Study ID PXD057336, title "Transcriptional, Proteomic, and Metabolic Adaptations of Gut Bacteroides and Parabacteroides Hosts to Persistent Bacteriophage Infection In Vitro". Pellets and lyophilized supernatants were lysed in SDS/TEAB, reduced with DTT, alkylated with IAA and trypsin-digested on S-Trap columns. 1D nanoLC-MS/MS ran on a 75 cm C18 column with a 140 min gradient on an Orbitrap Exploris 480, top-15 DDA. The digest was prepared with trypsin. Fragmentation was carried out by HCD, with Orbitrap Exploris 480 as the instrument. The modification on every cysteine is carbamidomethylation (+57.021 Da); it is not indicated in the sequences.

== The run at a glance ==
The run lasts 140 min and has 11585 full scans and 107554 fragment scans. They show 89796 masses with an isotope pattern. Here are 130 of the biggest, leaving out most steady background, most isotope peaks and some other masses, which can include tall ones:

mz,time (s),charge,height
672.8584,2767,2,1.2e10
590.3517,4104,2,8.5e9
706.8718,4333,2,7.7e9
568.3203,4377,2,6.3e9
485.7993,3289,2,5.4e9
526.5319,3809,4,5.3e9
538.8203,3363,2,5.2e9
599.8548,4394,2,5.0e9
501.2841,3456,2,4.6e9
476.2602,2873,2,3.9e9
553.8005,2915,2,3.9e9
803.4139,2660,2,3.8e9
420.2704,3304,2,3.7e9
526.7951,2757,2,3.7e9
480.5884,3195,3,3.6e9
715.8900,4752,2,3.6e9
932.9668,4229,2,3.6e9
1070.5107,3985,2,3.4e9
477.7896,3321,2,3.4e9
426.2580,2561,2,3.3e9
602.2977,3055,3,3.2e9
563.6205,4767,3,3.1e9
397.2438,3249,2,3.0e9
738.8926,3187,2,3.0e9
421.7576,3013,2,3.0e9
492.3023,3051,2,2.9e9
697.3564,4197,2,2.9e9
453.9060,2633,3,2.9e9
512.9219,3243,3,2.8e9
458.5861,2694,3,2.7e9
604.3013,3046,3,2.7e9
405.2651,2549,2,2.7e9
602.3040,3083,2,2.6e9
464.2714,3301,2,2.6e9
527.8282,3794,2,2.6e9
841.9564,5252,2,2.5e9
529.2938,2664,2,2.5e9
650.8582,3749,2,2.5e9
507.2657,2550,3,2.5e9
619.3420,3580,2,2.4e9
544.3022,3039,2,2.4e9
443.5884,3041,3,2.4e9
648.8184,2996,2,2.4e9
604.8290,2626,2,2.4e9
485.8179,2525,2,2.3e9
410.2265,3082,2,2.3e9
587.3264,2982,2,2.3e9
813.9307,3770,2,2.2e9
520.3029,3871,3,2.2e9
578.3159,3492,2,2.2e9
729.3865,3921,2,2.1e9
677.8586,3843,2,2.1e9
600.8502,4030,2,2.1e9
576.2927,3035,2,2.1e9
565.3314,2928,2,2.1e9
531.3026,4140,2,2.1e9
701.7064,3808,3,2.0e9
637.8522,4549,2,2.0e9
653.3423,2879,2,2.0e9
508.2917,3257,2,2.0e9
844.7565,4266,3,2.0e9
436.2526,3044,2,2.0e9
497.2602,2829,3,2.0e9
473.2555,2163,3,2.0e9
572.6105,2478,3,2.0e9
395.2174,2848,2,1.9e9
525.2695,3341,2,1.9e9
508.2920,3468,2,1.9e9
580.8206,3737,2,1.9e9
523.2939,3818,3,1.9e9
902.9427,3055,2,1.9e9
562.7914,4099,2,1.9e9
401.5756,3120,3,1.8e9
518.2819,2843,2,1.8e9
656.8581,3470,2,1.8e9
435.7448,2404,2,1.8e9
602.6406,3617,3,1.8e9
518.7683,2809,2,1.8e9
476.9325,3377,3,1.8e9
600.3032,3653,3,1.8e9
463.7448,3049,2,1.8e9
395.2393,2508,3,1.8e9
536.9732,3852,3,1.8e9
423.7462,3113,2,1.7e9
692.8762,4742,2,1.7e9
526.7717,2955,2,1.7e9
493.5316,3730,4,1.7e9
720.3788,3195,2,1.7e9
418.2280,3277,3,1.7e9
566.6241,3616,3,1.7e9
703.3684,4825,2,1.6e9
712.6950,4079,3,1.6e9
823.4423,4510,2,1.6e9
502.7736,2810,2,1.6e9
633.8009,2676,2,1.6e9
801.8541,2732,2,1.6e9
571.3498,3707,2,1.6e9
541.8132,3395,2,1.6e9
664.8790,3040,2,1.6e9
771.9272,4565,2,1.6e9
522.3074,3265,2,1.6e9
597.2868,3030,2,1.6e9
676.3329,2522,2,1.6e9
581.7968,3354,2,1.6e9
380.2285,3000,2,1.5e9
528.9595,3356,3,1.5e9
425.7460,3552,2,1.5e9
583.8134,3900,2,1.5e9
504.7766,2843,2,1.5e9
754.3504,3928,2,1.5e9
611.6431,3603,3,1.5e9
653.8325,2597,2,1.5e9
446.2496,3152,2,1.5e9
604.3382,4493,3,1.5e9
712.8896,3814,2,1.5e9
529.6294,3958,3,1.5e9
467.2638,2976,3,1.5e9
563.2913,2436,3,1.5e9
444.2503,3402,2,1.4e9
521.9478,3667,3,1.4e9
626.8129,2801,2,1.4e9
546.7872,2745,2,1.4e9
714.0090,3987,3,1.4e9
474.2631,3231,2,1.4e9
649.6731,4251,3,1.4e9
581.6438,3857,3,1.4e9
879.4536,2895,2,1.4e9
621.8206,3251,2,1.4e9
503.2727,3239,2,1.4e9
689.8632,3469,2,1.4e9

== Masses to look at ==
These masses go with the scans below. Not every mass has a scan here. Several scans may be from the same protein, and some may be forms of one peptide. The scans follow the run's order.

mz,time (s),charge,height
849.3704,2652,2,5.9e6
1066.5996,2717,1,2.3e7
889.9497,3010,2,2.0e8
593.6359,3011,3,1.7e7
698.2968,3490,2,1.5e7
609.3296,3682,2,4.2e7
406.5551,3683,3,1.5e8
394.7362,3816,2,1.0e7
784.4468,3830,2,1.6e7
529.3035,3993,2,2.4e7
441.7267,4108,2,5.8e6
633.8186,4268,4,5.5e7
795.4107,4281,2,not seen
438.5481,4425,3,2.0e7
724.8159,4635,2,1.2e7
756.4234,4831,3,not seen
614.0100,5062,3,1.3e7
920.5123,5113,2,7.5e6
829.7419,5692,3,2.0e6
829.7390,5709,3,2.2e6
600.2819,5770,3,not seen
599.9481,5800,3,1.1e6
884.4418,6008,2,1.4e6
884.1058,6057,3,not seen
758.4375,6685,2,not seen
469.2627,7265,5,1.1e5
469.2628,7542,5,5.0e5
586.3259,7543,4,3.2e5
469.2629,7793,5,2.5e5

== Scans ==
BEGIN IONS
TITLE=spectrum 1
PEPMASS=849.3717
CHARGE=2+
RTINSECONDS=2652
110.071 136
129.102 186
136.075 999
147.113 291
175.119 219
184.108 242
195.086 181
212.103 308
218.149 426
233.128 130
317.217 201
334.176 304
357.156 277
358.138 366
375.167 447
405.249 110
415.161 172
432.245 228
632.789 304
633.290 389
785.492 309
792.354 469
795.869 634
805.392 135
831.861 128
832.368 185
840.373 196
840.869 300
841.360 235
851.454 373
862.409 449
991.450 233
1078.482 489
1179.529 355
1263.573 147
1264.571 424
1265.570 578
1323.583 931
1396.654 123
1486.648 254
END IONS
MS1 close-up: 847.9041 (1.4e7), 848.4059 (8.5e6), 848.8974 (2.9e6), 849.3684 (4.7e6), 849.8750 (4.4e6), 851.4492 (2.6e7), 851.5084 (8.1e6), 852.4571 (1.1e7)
Marked peaks: 136.075: immonium Y, 1323.583: y13, 1078.482: y10, 792.354: y15 2+, 862.409: y8, 375.167: b3, 218.149: y2, 358.138: b3-NH3, 1179.529: y11, 212.103: b2, 840.869: precursor-NH3 2+, 147.113: y1, 357.156: b3-H2O, 1486.648: y14, 184.108: a2, 991.450: y9, 432.245: y4, 317.217: y3, 840.373: precursor-H2O 2+, 129.102: y1-H2O, 415.161: b4-NH3, 805.392: y7
Matches:
1) NPYGSTSEGNCVDVAK (secure)

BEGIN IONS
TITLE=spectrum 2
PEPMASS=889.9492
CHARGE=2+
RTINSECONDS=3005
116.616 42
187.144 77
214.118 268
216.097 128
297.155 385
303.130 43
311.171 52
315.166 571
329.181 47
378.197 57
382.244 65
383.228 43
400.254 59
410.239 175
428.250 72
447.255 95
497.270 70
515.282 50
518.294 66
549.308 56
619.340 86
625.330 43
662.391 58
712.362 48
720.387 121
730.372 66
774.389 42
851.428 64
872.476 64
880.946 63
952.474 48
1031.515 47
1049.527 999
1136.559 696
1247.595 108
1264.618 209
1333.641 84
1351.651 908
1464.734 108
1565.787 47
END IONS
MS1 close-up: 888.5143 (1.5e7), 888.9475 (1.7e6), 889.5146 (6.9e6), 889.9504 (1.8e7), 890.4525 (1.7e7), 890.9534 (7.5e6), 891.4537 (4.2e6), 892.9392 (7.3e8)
Marked peaks: 1049.527: y11, 1351.651: y14, 1136.559: y12, 315.166: b3, 297.155: b3-H2O, 214.118: b2, 1264.618: y13, 410.239: b4-H2O, 216.097: internal NT, 720.387: y8, 1247.595: y13-NH3, 1464.734: y15, 447.255: y5, 619.340: y7, 1333.641: y14-H2O, 428.250: b4, 497.270: b5-H2O, 518.294: y6, 730.372: b7, 851.428: y9, 880.946: precursor-H2O 2+, 400.254: a4, 311.171: internal NTI-H2O, 515.282: b5, 712.362: b7-H2O, 952.474: y10, 1031.515: y11-H2O, 1565.787: y16, 329.181: internal NTI, 303.130: internal SQS, 625.330: b6-H2O, 774.389: y16-H2O 2+
Matches:
1) VNTISQSPTMTTAGSGVK (secure)

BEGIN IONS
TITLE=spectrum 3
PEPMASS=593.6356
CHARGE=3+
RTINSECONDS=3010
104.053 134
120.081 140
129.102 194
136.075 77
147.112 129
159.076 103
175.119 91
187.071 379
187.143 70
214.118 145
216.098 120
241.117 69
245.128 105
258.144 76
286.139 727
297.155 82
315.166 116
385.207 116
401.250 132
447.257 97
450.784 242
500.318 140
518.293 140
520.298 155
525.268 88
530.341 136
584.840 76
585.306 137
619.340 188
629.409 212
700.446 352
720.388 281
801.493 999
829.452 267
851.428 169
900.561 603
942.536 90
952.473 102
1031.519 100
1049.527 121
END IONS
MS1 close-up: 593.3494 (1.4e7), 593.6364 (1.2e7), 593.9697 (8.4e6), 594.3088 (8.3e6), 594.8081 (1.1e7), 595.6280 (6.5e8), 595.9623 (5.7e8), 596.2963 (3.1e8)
The same neutral mass as scan 2, in a different charge state and at about the same time. The peaks in common include that scan's b3, y5, y6, y7, y8, y9, y10 and y11.
Marked peaks: 720.388: y8, 129.102: y1-H2O, 619.340: y7, 851.428: y9, 214.118: b2, 518.293: y6, 104.053: immonium M, 147.112: y1, 1049.527: y11, 216.098: internal AGS, 315.166: b3, 952.473: y10, 1031.519: y11-H2O, 447.257: y5, 525.268: y11 2+, 297.155: b3-H2O
Matches:
1) VNTISQSPTMTTAGSGVK (secure)
Another precursor seems to contribute: DAVVTAVINKR [z=2] - 175.119: y1, 187.071: b2, 286.139: b3, 385.207: b4, 530.341: y4, 629.409: y5, 700.446: y6, 801.493: y7, 900.561: y8

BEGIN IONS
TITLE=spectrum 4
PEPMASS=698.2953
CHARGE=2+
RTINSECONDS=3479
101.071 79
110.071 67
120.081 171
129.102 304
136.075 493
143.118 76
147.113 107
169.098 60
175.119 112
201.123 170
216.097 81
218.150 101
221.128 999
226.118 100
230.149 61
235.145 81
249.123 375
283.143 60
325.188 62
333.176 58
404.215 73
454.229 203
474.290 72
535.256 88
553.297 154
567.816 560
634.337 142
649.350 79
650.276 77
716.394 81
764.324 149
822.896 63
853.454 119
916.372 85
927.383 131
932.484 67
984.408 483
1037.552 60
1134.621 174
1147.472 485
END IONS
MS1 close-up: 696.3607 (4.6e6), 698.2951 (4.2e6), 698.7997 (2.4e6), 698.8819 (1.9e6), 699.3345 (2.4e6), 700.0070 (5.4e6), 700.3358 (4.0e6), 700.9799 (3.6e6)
Marked peaks: 221.128: a2, 136.075: immonium Y, 1147.472: y10, 984.408: y9, 249.123: b2, 129.102: y1-H2O, 120.081: immonium F, 201.123: y2-NH3, 764.324: y7, 927.383: y8, 147.113: y1, 218.150: y2, 535.256: y5, 650.276: y6, 404.215: y4, 333.176: y3
Matches:
1) TFYGYNDMADAK (secure)

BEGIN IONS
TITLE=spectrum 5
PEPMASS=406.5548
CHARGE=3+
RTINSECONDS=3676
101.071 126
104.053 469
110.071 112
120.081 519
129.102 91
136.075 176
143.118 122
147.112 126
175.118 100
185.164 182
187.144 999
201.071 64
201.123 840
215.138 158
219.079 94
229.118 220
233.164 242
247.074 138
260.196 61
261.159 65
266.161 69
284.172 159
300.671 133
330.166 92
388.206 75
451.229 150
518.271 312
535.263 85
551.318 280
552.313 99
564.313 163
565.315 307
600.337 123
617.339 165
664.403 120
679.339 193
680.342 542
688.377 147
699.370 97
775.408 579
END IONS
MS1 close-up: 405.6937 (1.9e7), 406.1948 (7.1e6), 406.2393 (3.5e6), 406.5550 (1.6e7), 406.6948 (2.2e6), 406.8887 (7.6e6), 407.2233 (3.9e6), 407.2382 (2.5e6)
Marked peaks: 187.144: a2, 775.408: y7, 120.081: immonium F, 518.271: y4, 617.339: y5, 284.172: y2, 215.138: b2, 688.377: y6, 147.112: y1, 110.071: immonium H, 330.166: b3, 129.102: y1-H2O, 388.206: y7 2+, 266.161: y2-H2O
Matches:
1) TLDISAVSFHK (secure)

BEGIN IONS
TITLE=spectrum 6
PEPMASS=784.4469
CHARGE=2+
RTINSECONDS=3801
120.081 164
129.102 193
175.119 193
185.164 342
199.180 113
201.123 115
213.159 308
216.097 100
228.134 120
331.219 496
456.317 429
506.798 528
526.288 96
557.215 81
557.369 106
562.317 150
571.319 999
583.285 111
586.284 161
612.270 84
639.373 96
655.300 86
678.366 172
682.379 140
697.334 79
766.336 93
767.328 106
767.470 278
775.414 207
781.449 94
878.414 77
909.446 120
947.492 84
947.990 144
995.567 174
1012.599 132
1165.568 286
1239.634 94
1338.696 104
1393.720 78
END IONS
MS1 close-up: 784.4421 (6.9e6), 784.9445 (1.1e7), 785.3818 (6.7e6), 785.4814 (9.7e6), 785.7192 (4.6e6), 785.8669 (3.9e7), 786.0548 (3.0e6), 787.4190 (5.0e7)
Marked peaks: 571.319: y10 2+, 506.798: y9 2+, 331.219: y2, 185.164: a2, 213.159: b2, 175.119: y1, 995.567: y9-NH3, 678.366: y12 2+, 562.317: y10-H2O 2+, 1338.696: y12-NH3, 1239.634: y11-NH3
Matches:
1) IVVDEPSVVALDRR (probable)

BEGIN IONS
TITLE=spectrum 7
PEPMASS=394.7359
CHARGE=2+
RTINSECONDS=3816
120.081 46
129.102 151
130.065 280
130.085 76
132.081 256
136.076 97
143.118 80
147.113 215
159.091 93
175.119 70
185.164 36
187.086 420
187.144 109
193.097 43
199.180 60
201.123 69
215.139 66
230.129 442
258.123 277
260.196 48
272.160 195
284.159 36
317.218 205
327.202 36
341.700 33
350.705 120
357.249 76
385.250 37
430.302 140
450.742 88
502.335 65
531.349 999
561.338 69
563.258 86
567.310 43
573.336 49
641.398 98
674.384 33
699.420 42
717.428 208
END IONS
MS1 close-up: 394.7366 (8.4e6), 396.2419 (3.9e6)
Marked peaks: 531.349: y5, 230.129: a2, 258.123: b2, 147.113: y1, 717.428: y6, 317.218: y3, 272.160: internal TLG, 129.102: y1-H2O, 430.302: y4, 350.705: y6-NH3 2+, 187.144: internal TL-CO, 159.091: immonium W, 130.085: y1-NH3, 215.139: internal TL, 260.196: y2, 699.420: y6-H2O
Matches:
1) AWTLGIK (probable)

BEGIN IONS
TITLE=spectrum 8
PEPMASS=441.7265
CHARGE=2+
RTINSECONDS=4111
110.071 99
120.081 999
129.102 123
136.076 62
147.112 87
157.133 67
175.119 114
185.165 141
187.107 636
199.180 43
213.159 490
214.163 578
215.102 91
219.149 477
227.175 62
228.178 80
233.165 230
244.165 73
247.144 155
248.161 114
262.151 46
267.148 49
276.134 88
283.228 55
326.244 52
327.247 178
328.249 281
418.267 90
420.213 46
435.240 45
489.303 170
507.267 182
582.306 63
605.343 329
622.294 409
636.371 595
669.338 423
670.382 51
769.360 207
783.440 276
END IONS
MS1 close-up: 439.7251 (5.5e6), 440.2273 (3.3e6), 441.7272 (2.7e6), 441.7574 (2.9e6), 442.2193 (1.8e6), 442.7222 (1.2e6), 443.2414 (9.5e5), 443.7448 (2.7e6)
Marked peaks: 120.081: immonium F, 622.294: y5, 233.165: a2, 769.360: y6, 507.267: y4, 175.119: y1
Matches:
1) LFDFANR (probable)
Another precursor seems to contribute: VFFAGLTK [z=2] - 147.112: y1, 247.144: b2, 248.161: y2, 418.267: y4, 489.303: y5, 636.371: y6, 783.440: y7

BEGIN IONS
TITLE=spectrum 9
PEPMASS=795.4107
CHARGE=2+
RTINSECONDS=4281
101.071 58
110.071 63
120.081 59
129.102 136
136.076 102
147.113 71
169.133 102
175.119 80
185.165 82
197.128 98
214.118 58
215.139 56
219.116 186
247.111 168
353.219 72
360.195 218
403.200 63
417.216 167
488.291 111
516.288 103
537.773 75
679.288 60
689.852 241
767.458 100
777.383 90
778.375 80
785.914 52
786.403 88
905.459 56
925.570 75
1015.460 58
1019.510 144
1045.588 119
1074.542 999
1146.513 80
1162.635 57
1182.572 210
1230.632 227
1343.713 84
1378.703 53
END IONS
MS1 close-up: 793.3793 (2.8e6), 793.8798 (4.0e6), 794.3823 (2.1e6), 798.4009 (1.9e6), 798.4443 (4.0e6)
Marked peaks: 1074.542: y10, 1230.632: y12, 360.195: b3, 219.116: a2, 247.111: b2, 417.216: b4, 488.291: a5, 516.288: b5, 169.133: internal VP-CO, 197.128: internal VP, 786.403: precursor-H2O 2+, 1343.713: y13, 175.119: y1, 537.773: y10 2+, 353.219: b4-CH4SO
Matches:
1) M[Oxidation]VIGVPSGSTEVELR (probable)

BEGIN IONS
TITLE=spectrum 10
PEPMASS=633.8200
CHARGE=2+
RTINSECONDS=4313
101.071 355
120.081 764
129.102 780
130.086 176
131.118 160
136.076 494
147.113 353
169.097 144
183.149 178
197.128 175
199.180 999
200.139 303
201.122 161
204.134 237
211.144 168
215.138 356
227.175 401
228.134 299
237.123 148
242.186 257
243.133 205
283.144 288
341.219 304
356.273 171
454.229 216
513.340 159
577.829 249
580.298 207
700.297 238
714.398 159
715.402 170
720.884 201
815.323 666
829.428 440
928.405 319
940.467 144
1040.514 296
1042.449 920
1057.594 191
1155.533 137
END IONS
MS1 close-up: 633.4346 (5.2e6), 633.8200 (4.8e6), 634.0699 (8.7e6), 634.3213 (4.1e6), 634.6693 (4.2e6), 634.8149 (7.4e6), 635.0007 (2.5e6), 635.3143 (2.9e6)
Marked peaks: -
Matches: no confident match

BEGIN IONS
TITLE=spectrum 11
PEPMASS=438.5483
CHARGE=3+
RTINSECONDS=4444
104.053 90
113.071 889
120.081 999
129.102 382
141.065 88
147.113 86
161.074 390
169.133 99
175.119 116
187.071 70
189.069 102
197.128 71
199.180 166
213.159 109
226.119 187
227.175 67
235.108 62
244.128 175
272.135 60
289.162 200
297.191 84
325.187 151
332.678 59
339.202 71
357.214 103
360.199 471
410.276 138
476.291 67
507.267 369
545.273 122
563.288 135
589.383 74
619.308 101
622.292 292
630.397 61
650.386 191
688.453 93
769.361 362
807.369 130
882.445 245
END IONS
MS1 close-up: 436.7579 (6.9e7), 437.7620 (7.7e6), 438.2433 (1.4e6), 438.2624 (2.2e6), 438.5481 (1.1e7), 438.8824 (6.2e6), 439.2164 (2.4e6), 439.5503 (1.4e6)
Compared with scan 8, this peptide measures about 431.18 Da heavier. The peaks in common include that scan's y1, y4, y5 and y6.
Marked peaks: 120.081: immonium F, 360.199: y3, 161.074: a2, 507.267: y4, 769.361: y6, 622.292: y5, 882.445: y7, 289.162: y2, 244.128: internal DK, 563.288: y9 2+, 807.369: b7, 545.273: b5, 175.119: y1, 357.214: internal DKL, 189.069: b2, 104.053: immonium M, 272.135: y2-NH3
Matches:
1) GMDKLFDFANR (secure)

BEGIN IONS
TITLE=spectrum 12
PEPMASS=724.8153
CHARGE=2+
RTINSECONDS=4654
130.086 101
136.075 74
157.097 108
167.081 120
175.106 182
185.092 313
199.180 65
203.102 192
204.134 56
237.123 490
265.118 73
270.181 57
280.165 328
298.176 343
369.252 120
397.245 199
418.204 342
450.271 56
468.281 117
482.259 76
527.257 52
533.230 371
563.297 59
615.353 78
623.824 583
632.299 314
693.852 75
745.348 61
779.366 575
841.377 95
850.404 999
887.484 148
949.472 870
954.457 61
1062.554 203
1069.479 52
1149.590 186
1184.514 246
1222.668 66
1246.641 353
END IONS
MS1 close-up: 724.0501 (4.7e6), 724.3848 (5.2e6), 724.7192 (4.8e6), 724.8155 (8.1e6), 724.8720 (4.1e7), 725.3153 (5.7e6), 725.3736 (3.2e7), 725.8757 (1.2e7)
Marked peaks: 237.123: a2, 1184.514: y10, 130.086: y1-NH3, 841.377: y7, 136.075: immonium Y, 265.118: b2, 954.457: y8, 204.134: y2, 1069.479: y9
Matches:
1) TYDDLDYDMLGK (probable)
Another precursor seems to contribute: TTPSIVAFVDGGER [z=2] - 203.102: b2, 418.204: y4, 533.230: y5, 632.299: y6, 779.366: y7, 850.404: y8, 949.472: y9, 1062.554: y10, 1149.590: y11, 1246.641: y12

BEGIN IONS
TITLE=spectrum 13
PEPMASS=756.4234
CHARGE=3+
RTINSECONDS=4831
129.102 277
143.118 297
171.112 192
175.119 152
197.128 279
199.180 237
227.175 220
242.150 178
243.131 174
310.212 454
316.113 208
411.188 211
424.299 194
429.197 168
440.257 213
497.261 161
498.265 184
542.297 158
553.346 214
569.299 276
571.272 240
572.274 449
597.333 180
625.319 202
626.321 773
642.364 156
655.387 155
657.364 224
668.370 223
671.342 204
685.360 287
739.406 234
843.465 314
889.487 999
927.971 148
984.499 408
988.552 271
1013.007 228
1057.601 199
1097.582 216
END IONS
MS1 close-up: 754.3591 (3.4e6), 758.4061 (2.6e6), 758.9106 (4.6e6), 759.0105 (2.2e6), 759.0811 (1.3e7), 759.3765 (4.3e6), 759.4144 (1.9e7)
Marked peaks: 984.499: b10, 843.465: y8, 143.118: a2, 739.406: y7-NH3, 1097.582: b11, 316.113: internal EEG, 1057.601: y10, 171.112: b2, 242.150: internal GAI, 429.197: internal AVEE, 175.119: y1
Matches:
1) VAEKAVEEGAIITLSNTPVAVR (probable)

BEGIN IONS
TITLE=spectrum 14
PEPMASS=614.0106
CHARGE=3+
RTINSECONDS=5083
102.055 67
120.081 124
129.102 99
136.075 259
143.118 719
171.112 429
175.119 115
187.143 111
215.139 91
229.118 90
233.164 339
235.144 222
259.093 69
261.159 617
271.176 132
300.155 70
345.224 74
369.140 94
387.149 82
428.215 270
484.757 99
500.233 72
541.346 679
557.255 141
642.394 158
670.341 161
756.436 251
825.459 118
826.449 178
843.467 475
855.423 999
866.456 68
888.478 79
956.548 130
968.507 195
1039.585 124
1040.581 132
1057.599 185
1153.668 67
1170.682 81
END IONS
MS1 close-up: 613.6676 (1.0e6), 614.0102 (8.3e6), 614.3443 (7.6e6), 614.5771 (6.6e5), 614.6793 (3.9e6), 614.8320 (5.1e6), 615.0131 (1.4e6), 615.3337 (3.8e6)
Against scan 13, the neutral mass is about 427.24 Da lighter. The peaks in common include that scan's y1, y8 and y10. Shifted by that mass: scan 13's b10 to 557.255 (b6 here), b11 to 670.341 (b7 here).
Marked peaks: 143.118: a2, 541.346: y5, 843.467: y8, 171.112: b2, 756.436: y7, 1057.599: y10, 826.449: y8-NH3, 670.341: b7, 642.394: y6, 557.255: b6, 271.176: y5 2+, 1040.581: y10-NH3, 956.548: y9, 1039.585: y10-H2O, 825.459: y8-H2O, 175.119: y1, 187.143: internal IT-CO, 215.139: internal IT, 229.118: internal VE, 387.149: internal EEGA, 1170.682: y11, 345.224: y3, 300.155: b3, 259.093: internal EE, 866.456: b9-H2O, 102.055: immonium E
Matches:
1) AVEEGAIITLSNTPVAVR (secure)

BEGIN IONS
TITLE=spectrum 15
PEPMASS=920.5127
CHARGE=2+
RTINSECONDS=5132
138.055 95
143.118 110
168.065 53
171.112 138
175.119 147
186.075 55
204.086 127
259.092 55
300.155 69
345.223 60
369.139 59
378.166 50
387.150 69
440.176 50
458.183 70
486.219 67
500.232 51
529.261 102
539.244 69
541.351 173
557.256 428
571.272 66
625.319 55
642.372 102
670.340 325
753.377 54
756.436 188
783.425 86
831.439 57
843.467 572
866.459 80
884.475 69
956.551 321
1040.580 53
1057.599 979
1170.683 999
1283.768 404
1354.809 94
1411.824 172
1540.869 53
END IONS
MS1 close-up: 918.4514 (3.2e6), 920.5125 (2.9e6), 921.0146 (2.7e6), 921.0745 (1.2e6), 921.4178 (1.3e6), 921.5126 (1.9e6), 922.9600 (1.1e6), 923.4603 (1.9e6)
The same neutral mass as scan 14, in a different charge state. The peaks in common include that scan's y1, y3, y5, y7, y8, y9, y10 and y11.
Marked peaks: 1170.683: y11, 1057.599: y10, 843.467: y8, 557.256: b6, 1283.768: y12, 670.340: b7, 956.551: y9, 756.436: y7, 541.351: y5, 1411.824: y14, 175.119: y1, 171.112: b2, 143.118: a2, 529.261: a6, 1354.809: y13, 783.425: b8, 866.459: b9-H2O, 300.155: b3, 539.244: b6-H2O, 387.150: internal EEGA, 884.475: b9, 486.219: b5, 345.223: y3, 259.092: internal EE, 1540.869: y15, 1040.580: y10-NH3
Matches:
1) AVEEGAIITLSNTPVAVR (secure)

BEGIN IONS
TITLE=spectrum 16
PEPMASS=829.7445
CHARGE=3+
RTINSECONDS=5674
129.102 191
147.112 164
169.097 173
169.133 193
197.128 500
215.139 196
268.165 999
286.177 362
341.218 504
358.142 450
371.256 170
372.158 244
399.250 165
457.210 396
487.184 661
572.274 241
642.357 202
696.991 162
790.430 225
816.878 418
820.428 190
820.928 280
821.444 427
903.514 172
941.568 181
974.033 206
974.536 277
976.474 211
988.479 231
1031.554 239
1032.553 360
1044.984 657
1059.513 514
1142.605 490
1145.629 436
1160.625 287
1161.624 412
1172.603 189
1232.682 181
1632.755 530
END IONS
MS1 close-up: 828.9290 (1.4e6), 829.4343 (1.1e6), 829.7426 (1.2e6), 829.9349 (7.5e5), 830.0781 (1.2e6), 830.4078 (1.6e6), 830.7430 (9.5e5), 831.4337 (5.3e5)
Marked peaks: 268.165: b3-H2O, 1044.984: y17 2+, 1632.755: y13, 197.128: b2-H2O, 358.142: internal PME, 816.878: y13 2+, 457.210: internal PMEV, 286.177: b3, 215.139: b2, 129.102: y1-H2O, 147.112: y1
Matches:
1) ITALPMEVPVCYQEVAHCLEK (probable)

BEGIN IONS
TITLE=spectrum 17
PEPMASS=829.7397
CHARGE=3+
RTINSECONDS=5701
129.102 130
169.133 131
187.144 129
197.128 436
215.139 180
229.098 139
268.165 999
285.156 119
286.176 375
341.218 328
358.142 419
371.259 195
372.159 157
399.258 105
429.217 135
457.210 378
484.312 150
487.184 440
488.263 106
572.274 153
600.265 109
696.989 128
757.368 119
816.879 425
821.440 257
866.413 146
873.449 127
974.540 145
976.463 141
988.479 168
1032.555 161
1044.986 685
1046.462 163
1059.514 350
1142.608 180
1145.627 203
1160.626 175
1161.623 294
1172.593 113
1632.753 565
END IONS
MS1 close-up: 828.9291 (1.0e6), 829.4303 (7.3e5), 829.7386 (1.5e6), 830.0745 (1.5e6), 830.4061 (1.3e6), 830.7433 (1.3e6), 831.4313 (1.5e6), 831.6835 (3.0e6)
The same precursor as scan 16 and at about the same time. Recurring here: that scan's b2, b3, y13, y13 2+ and y17 2+.
Marked peaks: 268.165: b3-H2O, 1044.986: y17 2+, 1632.753: y13, 197.128: b2-H2O, 816.879: y13 2+, 358.142: internal PME, 457.210: internal PMEV, 286.176: b3, 215.139: b2, 866.413: y14 2+, 129.102: y1-H2O, 187.144: a2, 757.368: y6, 399.258: b4
Matches:
1) ITALPMEVPVCYQEVAHCLEK (probable)

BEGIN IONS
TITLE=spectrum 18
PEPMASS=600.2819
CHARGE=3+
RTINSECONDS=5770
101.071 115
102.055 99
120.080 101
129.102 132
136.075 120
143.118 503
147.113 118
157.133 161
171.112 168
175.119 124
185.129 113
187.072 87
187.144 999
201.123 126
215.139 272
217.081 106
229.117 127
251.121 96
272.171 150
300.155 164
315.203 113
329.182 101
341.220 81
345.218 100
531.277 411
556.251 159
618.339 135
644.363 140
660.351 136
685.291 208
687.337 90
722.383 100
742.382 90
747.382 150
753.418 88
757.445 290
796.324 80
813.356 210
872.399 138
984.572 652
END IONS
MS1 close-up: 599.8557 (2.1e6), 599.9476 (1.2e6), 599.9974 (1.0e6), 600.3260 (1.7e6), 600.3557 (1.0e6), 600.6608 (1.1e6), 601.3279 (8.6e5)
Marked peaks: 813.356: y6, 685.291: y5, 157.133: a2, 556.251: y4, 872.399: b9, 175.119: y1, 136.075: immonium Y, 101.071: immonium Q, 185.129: b2, 102.055: immonium E, 796.324: y6-NH3
Matches:
1) IAGDDLTADIQEYMSR picked at isotope +1 (probable)

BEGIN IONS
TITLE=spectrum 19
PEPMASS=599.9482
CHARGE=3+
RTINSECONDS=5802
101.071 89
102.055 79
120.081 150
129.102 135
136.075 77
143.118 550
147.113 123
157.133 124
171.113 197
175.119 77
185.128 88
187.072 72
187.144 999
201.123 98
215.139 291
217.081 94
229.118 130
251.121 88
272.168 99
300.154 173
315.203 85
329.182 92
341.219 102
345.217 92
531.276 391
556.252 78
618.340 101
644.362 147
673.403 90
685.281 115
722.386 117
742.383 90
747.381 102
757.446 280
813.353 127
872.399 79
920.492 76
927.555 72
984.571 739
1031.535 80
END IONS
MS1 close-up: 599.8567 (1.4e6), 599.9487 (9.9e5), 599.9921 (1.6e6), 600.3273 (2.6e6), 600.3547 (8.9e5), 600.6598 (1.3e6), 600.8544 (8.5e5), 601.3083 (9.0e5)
Marked peaks: 813.353: y6, 157.133: a2, 101.071: immonium Q, 185.128: b2, 872.399: b9, 102.055: immonium E, 556.252: y4, 136.075: immonium Y, 175.119: y1
Matches:
1) IAGDDLTADIQEYMSR (probable)
Another precursor seems to contribute: TIGGIIIPDTAK [z=2] - 147.113: y1, 215.139: b2, 329.182: b4, 531.276: y5, 644.362: y6, 757.446: y7, 927.555: y9, 984.571: y10

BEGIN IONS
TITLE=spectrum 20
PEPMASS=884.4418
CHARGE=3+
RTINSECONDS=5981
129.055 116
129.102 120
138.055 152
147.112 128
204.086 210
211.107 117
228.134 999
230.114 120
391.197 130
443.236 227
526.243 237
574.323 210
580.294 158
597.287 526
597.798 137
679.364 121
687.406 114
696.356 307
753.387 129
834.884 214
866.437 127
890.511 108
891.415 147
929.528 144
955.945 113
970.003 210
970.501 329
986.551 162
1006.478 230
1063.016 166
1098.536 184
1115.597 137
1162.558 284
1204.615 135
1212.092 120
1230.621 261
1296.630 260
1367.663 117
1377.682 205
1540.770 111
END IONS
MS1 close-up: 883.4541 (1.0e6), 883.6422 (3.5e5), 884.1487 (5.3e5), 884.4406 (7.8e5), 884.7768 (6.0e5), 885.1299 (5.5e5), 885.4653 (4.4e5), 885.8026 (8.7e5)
Marked peaks: 228.134: b2, 1162.558: y22 2+, 1296.630: y11, 1006.478: y18 2+, 443.236: y4, 834.884: y15 2+, 1098.536: y20 2+, 1063.016: y19 2+, 580.294: y5, 891.415: y16 2+, 679.364: y6, 1212.092: y23 2+, 211.107: b2-NH3, 1367.663: y12, 955.945: y17 2+
Matches:
1) INVGAALTELGEDAPEDYIVHGPNR picked at isotope +1 (secure)

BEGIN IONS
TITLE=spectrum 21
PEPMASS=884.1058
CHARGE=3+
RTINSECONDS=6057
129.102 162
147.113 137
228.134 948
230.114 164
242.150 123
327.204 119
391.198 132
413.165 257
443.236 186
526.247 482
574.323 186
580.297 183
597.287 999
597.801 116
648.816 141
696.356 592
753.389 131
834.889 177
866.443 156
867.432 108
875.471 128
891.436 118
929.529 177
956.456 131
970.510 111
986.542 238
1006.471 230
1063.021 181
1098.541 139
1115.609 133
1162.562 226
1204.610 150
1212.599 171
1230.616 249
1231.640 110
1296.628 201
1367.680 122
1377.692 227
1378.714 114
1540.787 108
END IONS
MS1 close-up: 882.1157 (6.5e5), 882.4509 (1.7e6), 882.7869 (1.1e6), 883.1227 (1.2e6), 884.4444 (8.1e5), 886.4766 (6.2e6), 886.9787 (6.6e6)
Marked peaks: 228.134: b2, 413.165: internal EDAP, 1006.471: y18 2+, 1162.562: y22 2+, 1296.628: y11, 443.236: y4, 580.297: y5, 1063.021: y19 2+, 834.889: y15 2+, 648.816: y11 2+, 1098.541: y20 2+, 1367.680: y12, 327.204: b3, 891.436: y16 2+
Matches:
1) INVGAALTELGEDAPEDYIVHGPNR (probable)
Another precursor seems to contribute: INYFDDAELIAEQVK [z=2] - 147.113: y1, 391.198: b3, 574.323: y5, 929.529: y8, 1377.692: y12

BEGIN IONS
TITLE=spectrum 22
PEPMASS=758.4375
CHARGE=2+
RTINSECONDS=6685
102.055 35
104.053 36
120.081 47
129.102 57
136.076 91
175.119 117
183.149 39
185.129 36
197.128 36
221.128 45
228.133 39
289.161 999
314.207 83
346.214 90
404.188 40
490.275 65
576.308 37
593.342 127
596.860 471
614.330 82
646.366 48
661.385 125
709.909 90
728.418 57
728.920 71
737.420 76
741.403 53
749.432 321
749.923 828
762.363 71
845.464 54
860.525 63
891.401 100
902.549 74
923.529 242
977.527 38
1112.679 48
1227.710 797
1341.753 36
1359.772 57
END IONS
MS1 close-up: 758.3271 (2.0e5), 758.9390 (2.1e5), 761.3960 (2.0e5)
Marked peaks: -
Matches: unidentified

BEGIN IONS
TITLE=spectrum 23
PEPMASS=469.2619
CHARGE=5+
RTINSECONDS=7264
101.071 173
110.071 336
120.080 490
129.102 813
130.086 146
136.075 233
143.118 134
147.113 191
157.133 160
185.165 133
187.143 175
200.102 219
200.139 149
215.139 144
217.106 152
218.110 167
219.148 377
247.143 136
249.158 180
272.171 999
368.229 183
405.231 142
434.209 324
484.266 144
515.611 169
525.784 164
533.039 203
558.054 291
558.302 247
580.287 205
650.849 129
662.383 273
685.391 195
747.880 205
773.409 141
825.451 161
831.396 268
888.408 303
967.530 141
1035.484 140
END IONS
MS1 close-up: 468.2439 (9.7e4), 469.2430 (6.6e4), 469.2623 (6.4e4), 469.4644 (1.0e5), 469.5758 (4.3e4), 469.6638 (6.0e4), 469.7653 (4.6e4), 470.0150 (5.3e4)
Marked peaks: 129.102: y1-H2O, 120.080: immonium F, 110.071: immonium H, 685.391: b6, 147.113: y1, 368.229: y7 2+, 187.143: a2, 515.611: y14 3+, 525.784: y10 2+, 200.139: y2-H2O, 130.086: y1-NH3, 215.139: b2, 650.849: y12 2+
Matches:
1) LTDKINIPFHIAEDPLHAVAK (probable)

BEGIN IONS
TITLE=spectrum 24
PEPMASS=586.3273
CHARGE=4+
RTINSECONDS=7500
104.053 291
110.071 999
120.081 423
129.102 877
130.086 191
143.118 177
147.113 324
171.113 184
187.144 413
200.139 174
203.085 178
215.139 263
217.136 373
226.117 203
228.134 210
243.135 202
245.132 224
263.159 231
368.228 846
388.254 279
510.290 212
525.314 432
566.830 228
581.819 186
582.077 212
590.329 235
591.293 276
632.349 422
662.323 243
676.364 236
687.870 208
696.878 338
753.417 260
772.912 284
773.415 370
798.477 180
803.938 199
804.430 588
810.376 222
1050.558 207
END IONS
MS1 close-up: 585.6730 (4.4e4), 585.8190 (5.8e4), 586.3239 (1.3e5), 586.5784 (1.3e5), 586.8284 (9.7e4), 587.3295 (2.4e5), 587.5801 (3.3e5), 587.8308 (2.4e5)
The same neutral mass as scan 23, in a different charge state, but 4 min later. Shared peaks include scan 23's b2, y1 and y7 2+.
Marked peaks: 110.071: immonium H, 129.102: y1-H2O, 368.228: y7 2+, 804.430: b14 2+, 525.314: y5, 120.081: immonium F, 187.144: a2, 773.415: y14 2+ iso1, 147.113: y1, 772.912: y14 2+, 388.254: y4, 215.139: b2, 590.329: b10 2+, 263.159: y5 2+, 582.077: precursor-NH3 4+, 228.134: internal IN, 1050.558: y10, 130.086: y1-NH3, 581.819: precursor-H2O 4+, 171.113: internal AV, 798.477: b7, 143.118: internal AV-CO, 200.139: y2-H2O
Matches:
1) LTDKINIPFHIAEDPLHAVAK (probable)

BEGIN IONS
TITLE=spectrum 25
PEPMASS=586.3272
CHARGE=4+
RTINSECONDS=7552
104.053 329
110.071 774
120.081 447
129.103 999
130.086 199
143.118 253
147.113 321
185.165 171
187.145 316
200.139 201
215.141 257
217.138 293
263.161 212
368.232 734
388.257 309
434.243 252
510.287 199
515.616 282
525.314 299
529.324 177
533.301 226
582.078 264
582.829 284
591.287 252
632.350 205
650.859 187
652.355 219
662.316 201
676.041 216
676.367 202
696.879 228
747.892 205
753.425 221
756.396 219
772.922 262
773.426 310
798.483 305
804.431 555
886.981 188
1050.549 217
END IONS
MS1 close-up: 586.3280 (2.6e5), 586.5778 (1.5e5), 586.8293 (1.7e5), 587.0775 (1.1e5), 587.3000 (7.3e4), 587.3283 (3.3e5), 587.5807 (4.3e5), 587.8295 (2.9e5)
Same precursor as scan 24. Shared peaks include scan 24's b14 2+, y1, y4, y5, y5 2+, y7 2+, y10 and y14 2+.
Marked peaks: 129.103: y1-H2O, 110.071: immonium H, 368.232: y7 2+, 804.431: b14 2+, 120.081: immonium F, 147.113: y1, 187.145: a2, 773.426: y14 2+ iso1, 388.257: y4, 798.483: b7, 525.314: y5, 515.616: y14 3+, 582.078: precursor-NH3 4+, 772.922: y14 2+, 215.141: b2, 434.243: y12 3+, 652.355: b17 3+, 1050.549: y10, 676.041: b18 3+, 263.161: y5 2+, 200.139: y2-H2O, 130.086: y1-NH3, 650.859: y12 2+
Matches:
1) LTDKINIPFHIAEDPLHAVAK (probable)

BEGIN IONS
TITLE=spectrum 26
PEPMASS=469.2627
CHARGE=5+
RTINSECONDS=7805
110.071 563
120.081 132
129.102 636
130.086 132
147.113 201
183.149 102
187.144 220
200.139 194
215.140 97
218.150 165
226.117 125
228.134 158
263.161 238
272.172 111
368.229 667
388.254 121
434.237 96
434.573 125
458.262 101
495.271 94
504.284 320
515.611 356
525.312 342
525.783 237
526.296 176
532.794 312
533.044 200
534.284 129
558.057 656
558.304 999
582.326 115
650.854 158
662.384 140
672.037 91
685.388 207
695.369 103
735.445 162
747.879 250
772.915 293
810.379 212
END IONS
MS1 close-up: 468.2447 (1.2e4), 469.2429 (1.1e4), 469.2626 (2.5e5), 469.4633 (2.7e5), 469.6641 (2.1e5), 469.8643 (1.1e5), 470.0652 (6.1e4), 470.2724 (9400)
Same neutral mass as scan 25, at another charge, but 4 min later. Recurring here: scan 25's y4, y5, y5 2+, y7 2+, y12 2+, y12 3+, y14 2+ and y14 3+.
Marked peaks: 368.229: y7 2+, 129.102: y1-H2O, 110.071: immonium H, 515.611: y14 3+, 525.312: y5, 772.915: y14 2+, 263.161: y5 2+, 525.783: y10 2+, 187.144: a2, 685.388: b6, 147.113: y1, 200.139: y2-H2O, 218.150: y2, 735.445: y7, 650.854: y12 2+, 228.134: internal IN, 120.081: immonium F, 130.086: y1-NH3, 434.573: y12 3+ iso1, 388.254: y4, 582.326: y11 2+, 458.262: b4, 215.140: b2, 434.237: y12 3+, 495.271: internal IPFH
Matches:
1) LTDKINIPFHIAEDPLHAVAK (secure)

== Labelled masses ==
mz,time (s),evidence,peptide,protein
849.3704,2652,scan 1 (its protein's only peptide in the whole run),NPYGSTSEGNCVDVAK,Alpha-N-acetylglucosaminidase (NAGLU) tim-barrel domain protein (A0A6N2TTP0) (rests on one peptide)
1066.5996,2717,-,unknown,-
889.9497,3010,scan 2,VNTISQSPTMTTAGSGVK,Enoyl-[acyl-carrier-protein] reductase [NADH] (A0A3E4KTZ4)
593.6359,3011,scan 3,VNTISQSPTMTTAGSGVK,Enoyl-[acyl-carrier-protein] reductase [NADH] (A0A3E4KTZ4)
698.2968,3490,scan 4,TFYGYNDMADAK,Enoyl-[acyl-carrier-protein] reductase [NADH] (A0A3E4KTZ4)
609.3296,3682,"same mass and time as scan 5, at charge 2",TLDISAVSFHK,Enoyl-[acyl-carrier-protein] reductase [NADH] (A0A3E4KTZ4)
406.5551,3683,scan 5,TLDISAVSFHK,Enoyl-[acyl-carrier-protein] reductase [NADH] (A0A3E4KTZ4)
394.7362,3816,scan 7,AWTLGIK,-
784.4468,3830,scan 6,IVVDEPSVVALDRR,mreB
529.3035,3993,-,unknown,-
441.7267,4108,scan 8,LFDFANR,Enoyl-[acyl-carrier-protein] reductase [NADH] (A0A3E4KTZ4)
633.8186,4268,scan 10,unknown,-
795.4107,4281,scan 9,M[Oxidation]VIGVPSGSTEVELR,mreB
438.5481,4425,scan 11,GMDKLFDFANR,Enoyl-[acyl-carrier-protein] reductase [NADH] (A0A3E4KTZ4)
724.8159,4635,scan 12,TYDDLDYDMLGK,Enoyl-[acyl-carrier-protein] reductase [NADH] (A0A3E4KTZ4)
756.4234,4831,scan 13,VAEKAVEEGAIITLSNTPVAVR,Enoyl-[acyl-carrier-protein] reductase [NADH] (A0A3E4KTZ4)
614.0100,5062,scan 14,AVEEGAIITLSNTPVAVR,Enoyl-[acyl-carrier-protein] reductase [NADH] (A0A3E4KTZ4)
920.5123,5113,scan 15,AVEEGAIITLSNTPVAVR,Enoyl-[acyl-carrier-protein] reductase [NADH] (A0A3E4KTZ4)
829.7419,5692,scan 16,ITALPMEVPVCYQEVAHCLEK,mreB
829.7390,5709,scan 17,ITALPMEVPVCYQEVAHCLEK,mreB
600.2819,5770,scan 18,IAGDDLTADIQEYMSR picked at isotope +1,mreB
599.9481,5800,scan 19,IAGDDLTADIQEYMSR,mreB
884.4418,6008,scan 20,INVGAALTELGEDAPEDYIVHGPNR picked at isotope +1,mreB
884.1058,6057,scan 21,INVGAALTELGEDAPEDYIVHGPNR,mreB
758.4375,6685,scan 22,unknown,-
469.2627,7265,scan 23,LTDKINIPFHIAEDPLHAVAK,mreB
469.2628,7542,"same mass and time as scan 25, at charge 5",LTDKINIPFHIAEDPLHAVAK,mreB
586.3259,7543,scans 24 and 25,LTDKINIPFHIAEDPLHAVAK,mreB
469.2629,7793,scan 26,LTDKINIPFHIAEDPLHAVAK,mreB

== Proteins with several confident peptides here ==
- Scans 2, 3, 4, 5, 8, 11, 12, 13, 14 and 15: 8 peptides of Enoyl-[acyl-carrier-protein] reductase [NADH] (DWX27_08465, A0A3E4KTZ4, Bacteroides intestinalis). These scans cover residues 26-47, 106-128, 156-167 and 189-217 of its 285 residues.
- Scans 6, 9, 16, 17, 18, 19, 20, 21, 23, 24, 25 and 26: 6 peptides of Cell shape-determining protein MreB (mreB, A0A139KVH6, Bacteroides intestinalis). These scans cover residues 27-40, 103-117, 182-197, 213-258 and 303-323 of its 340 residues.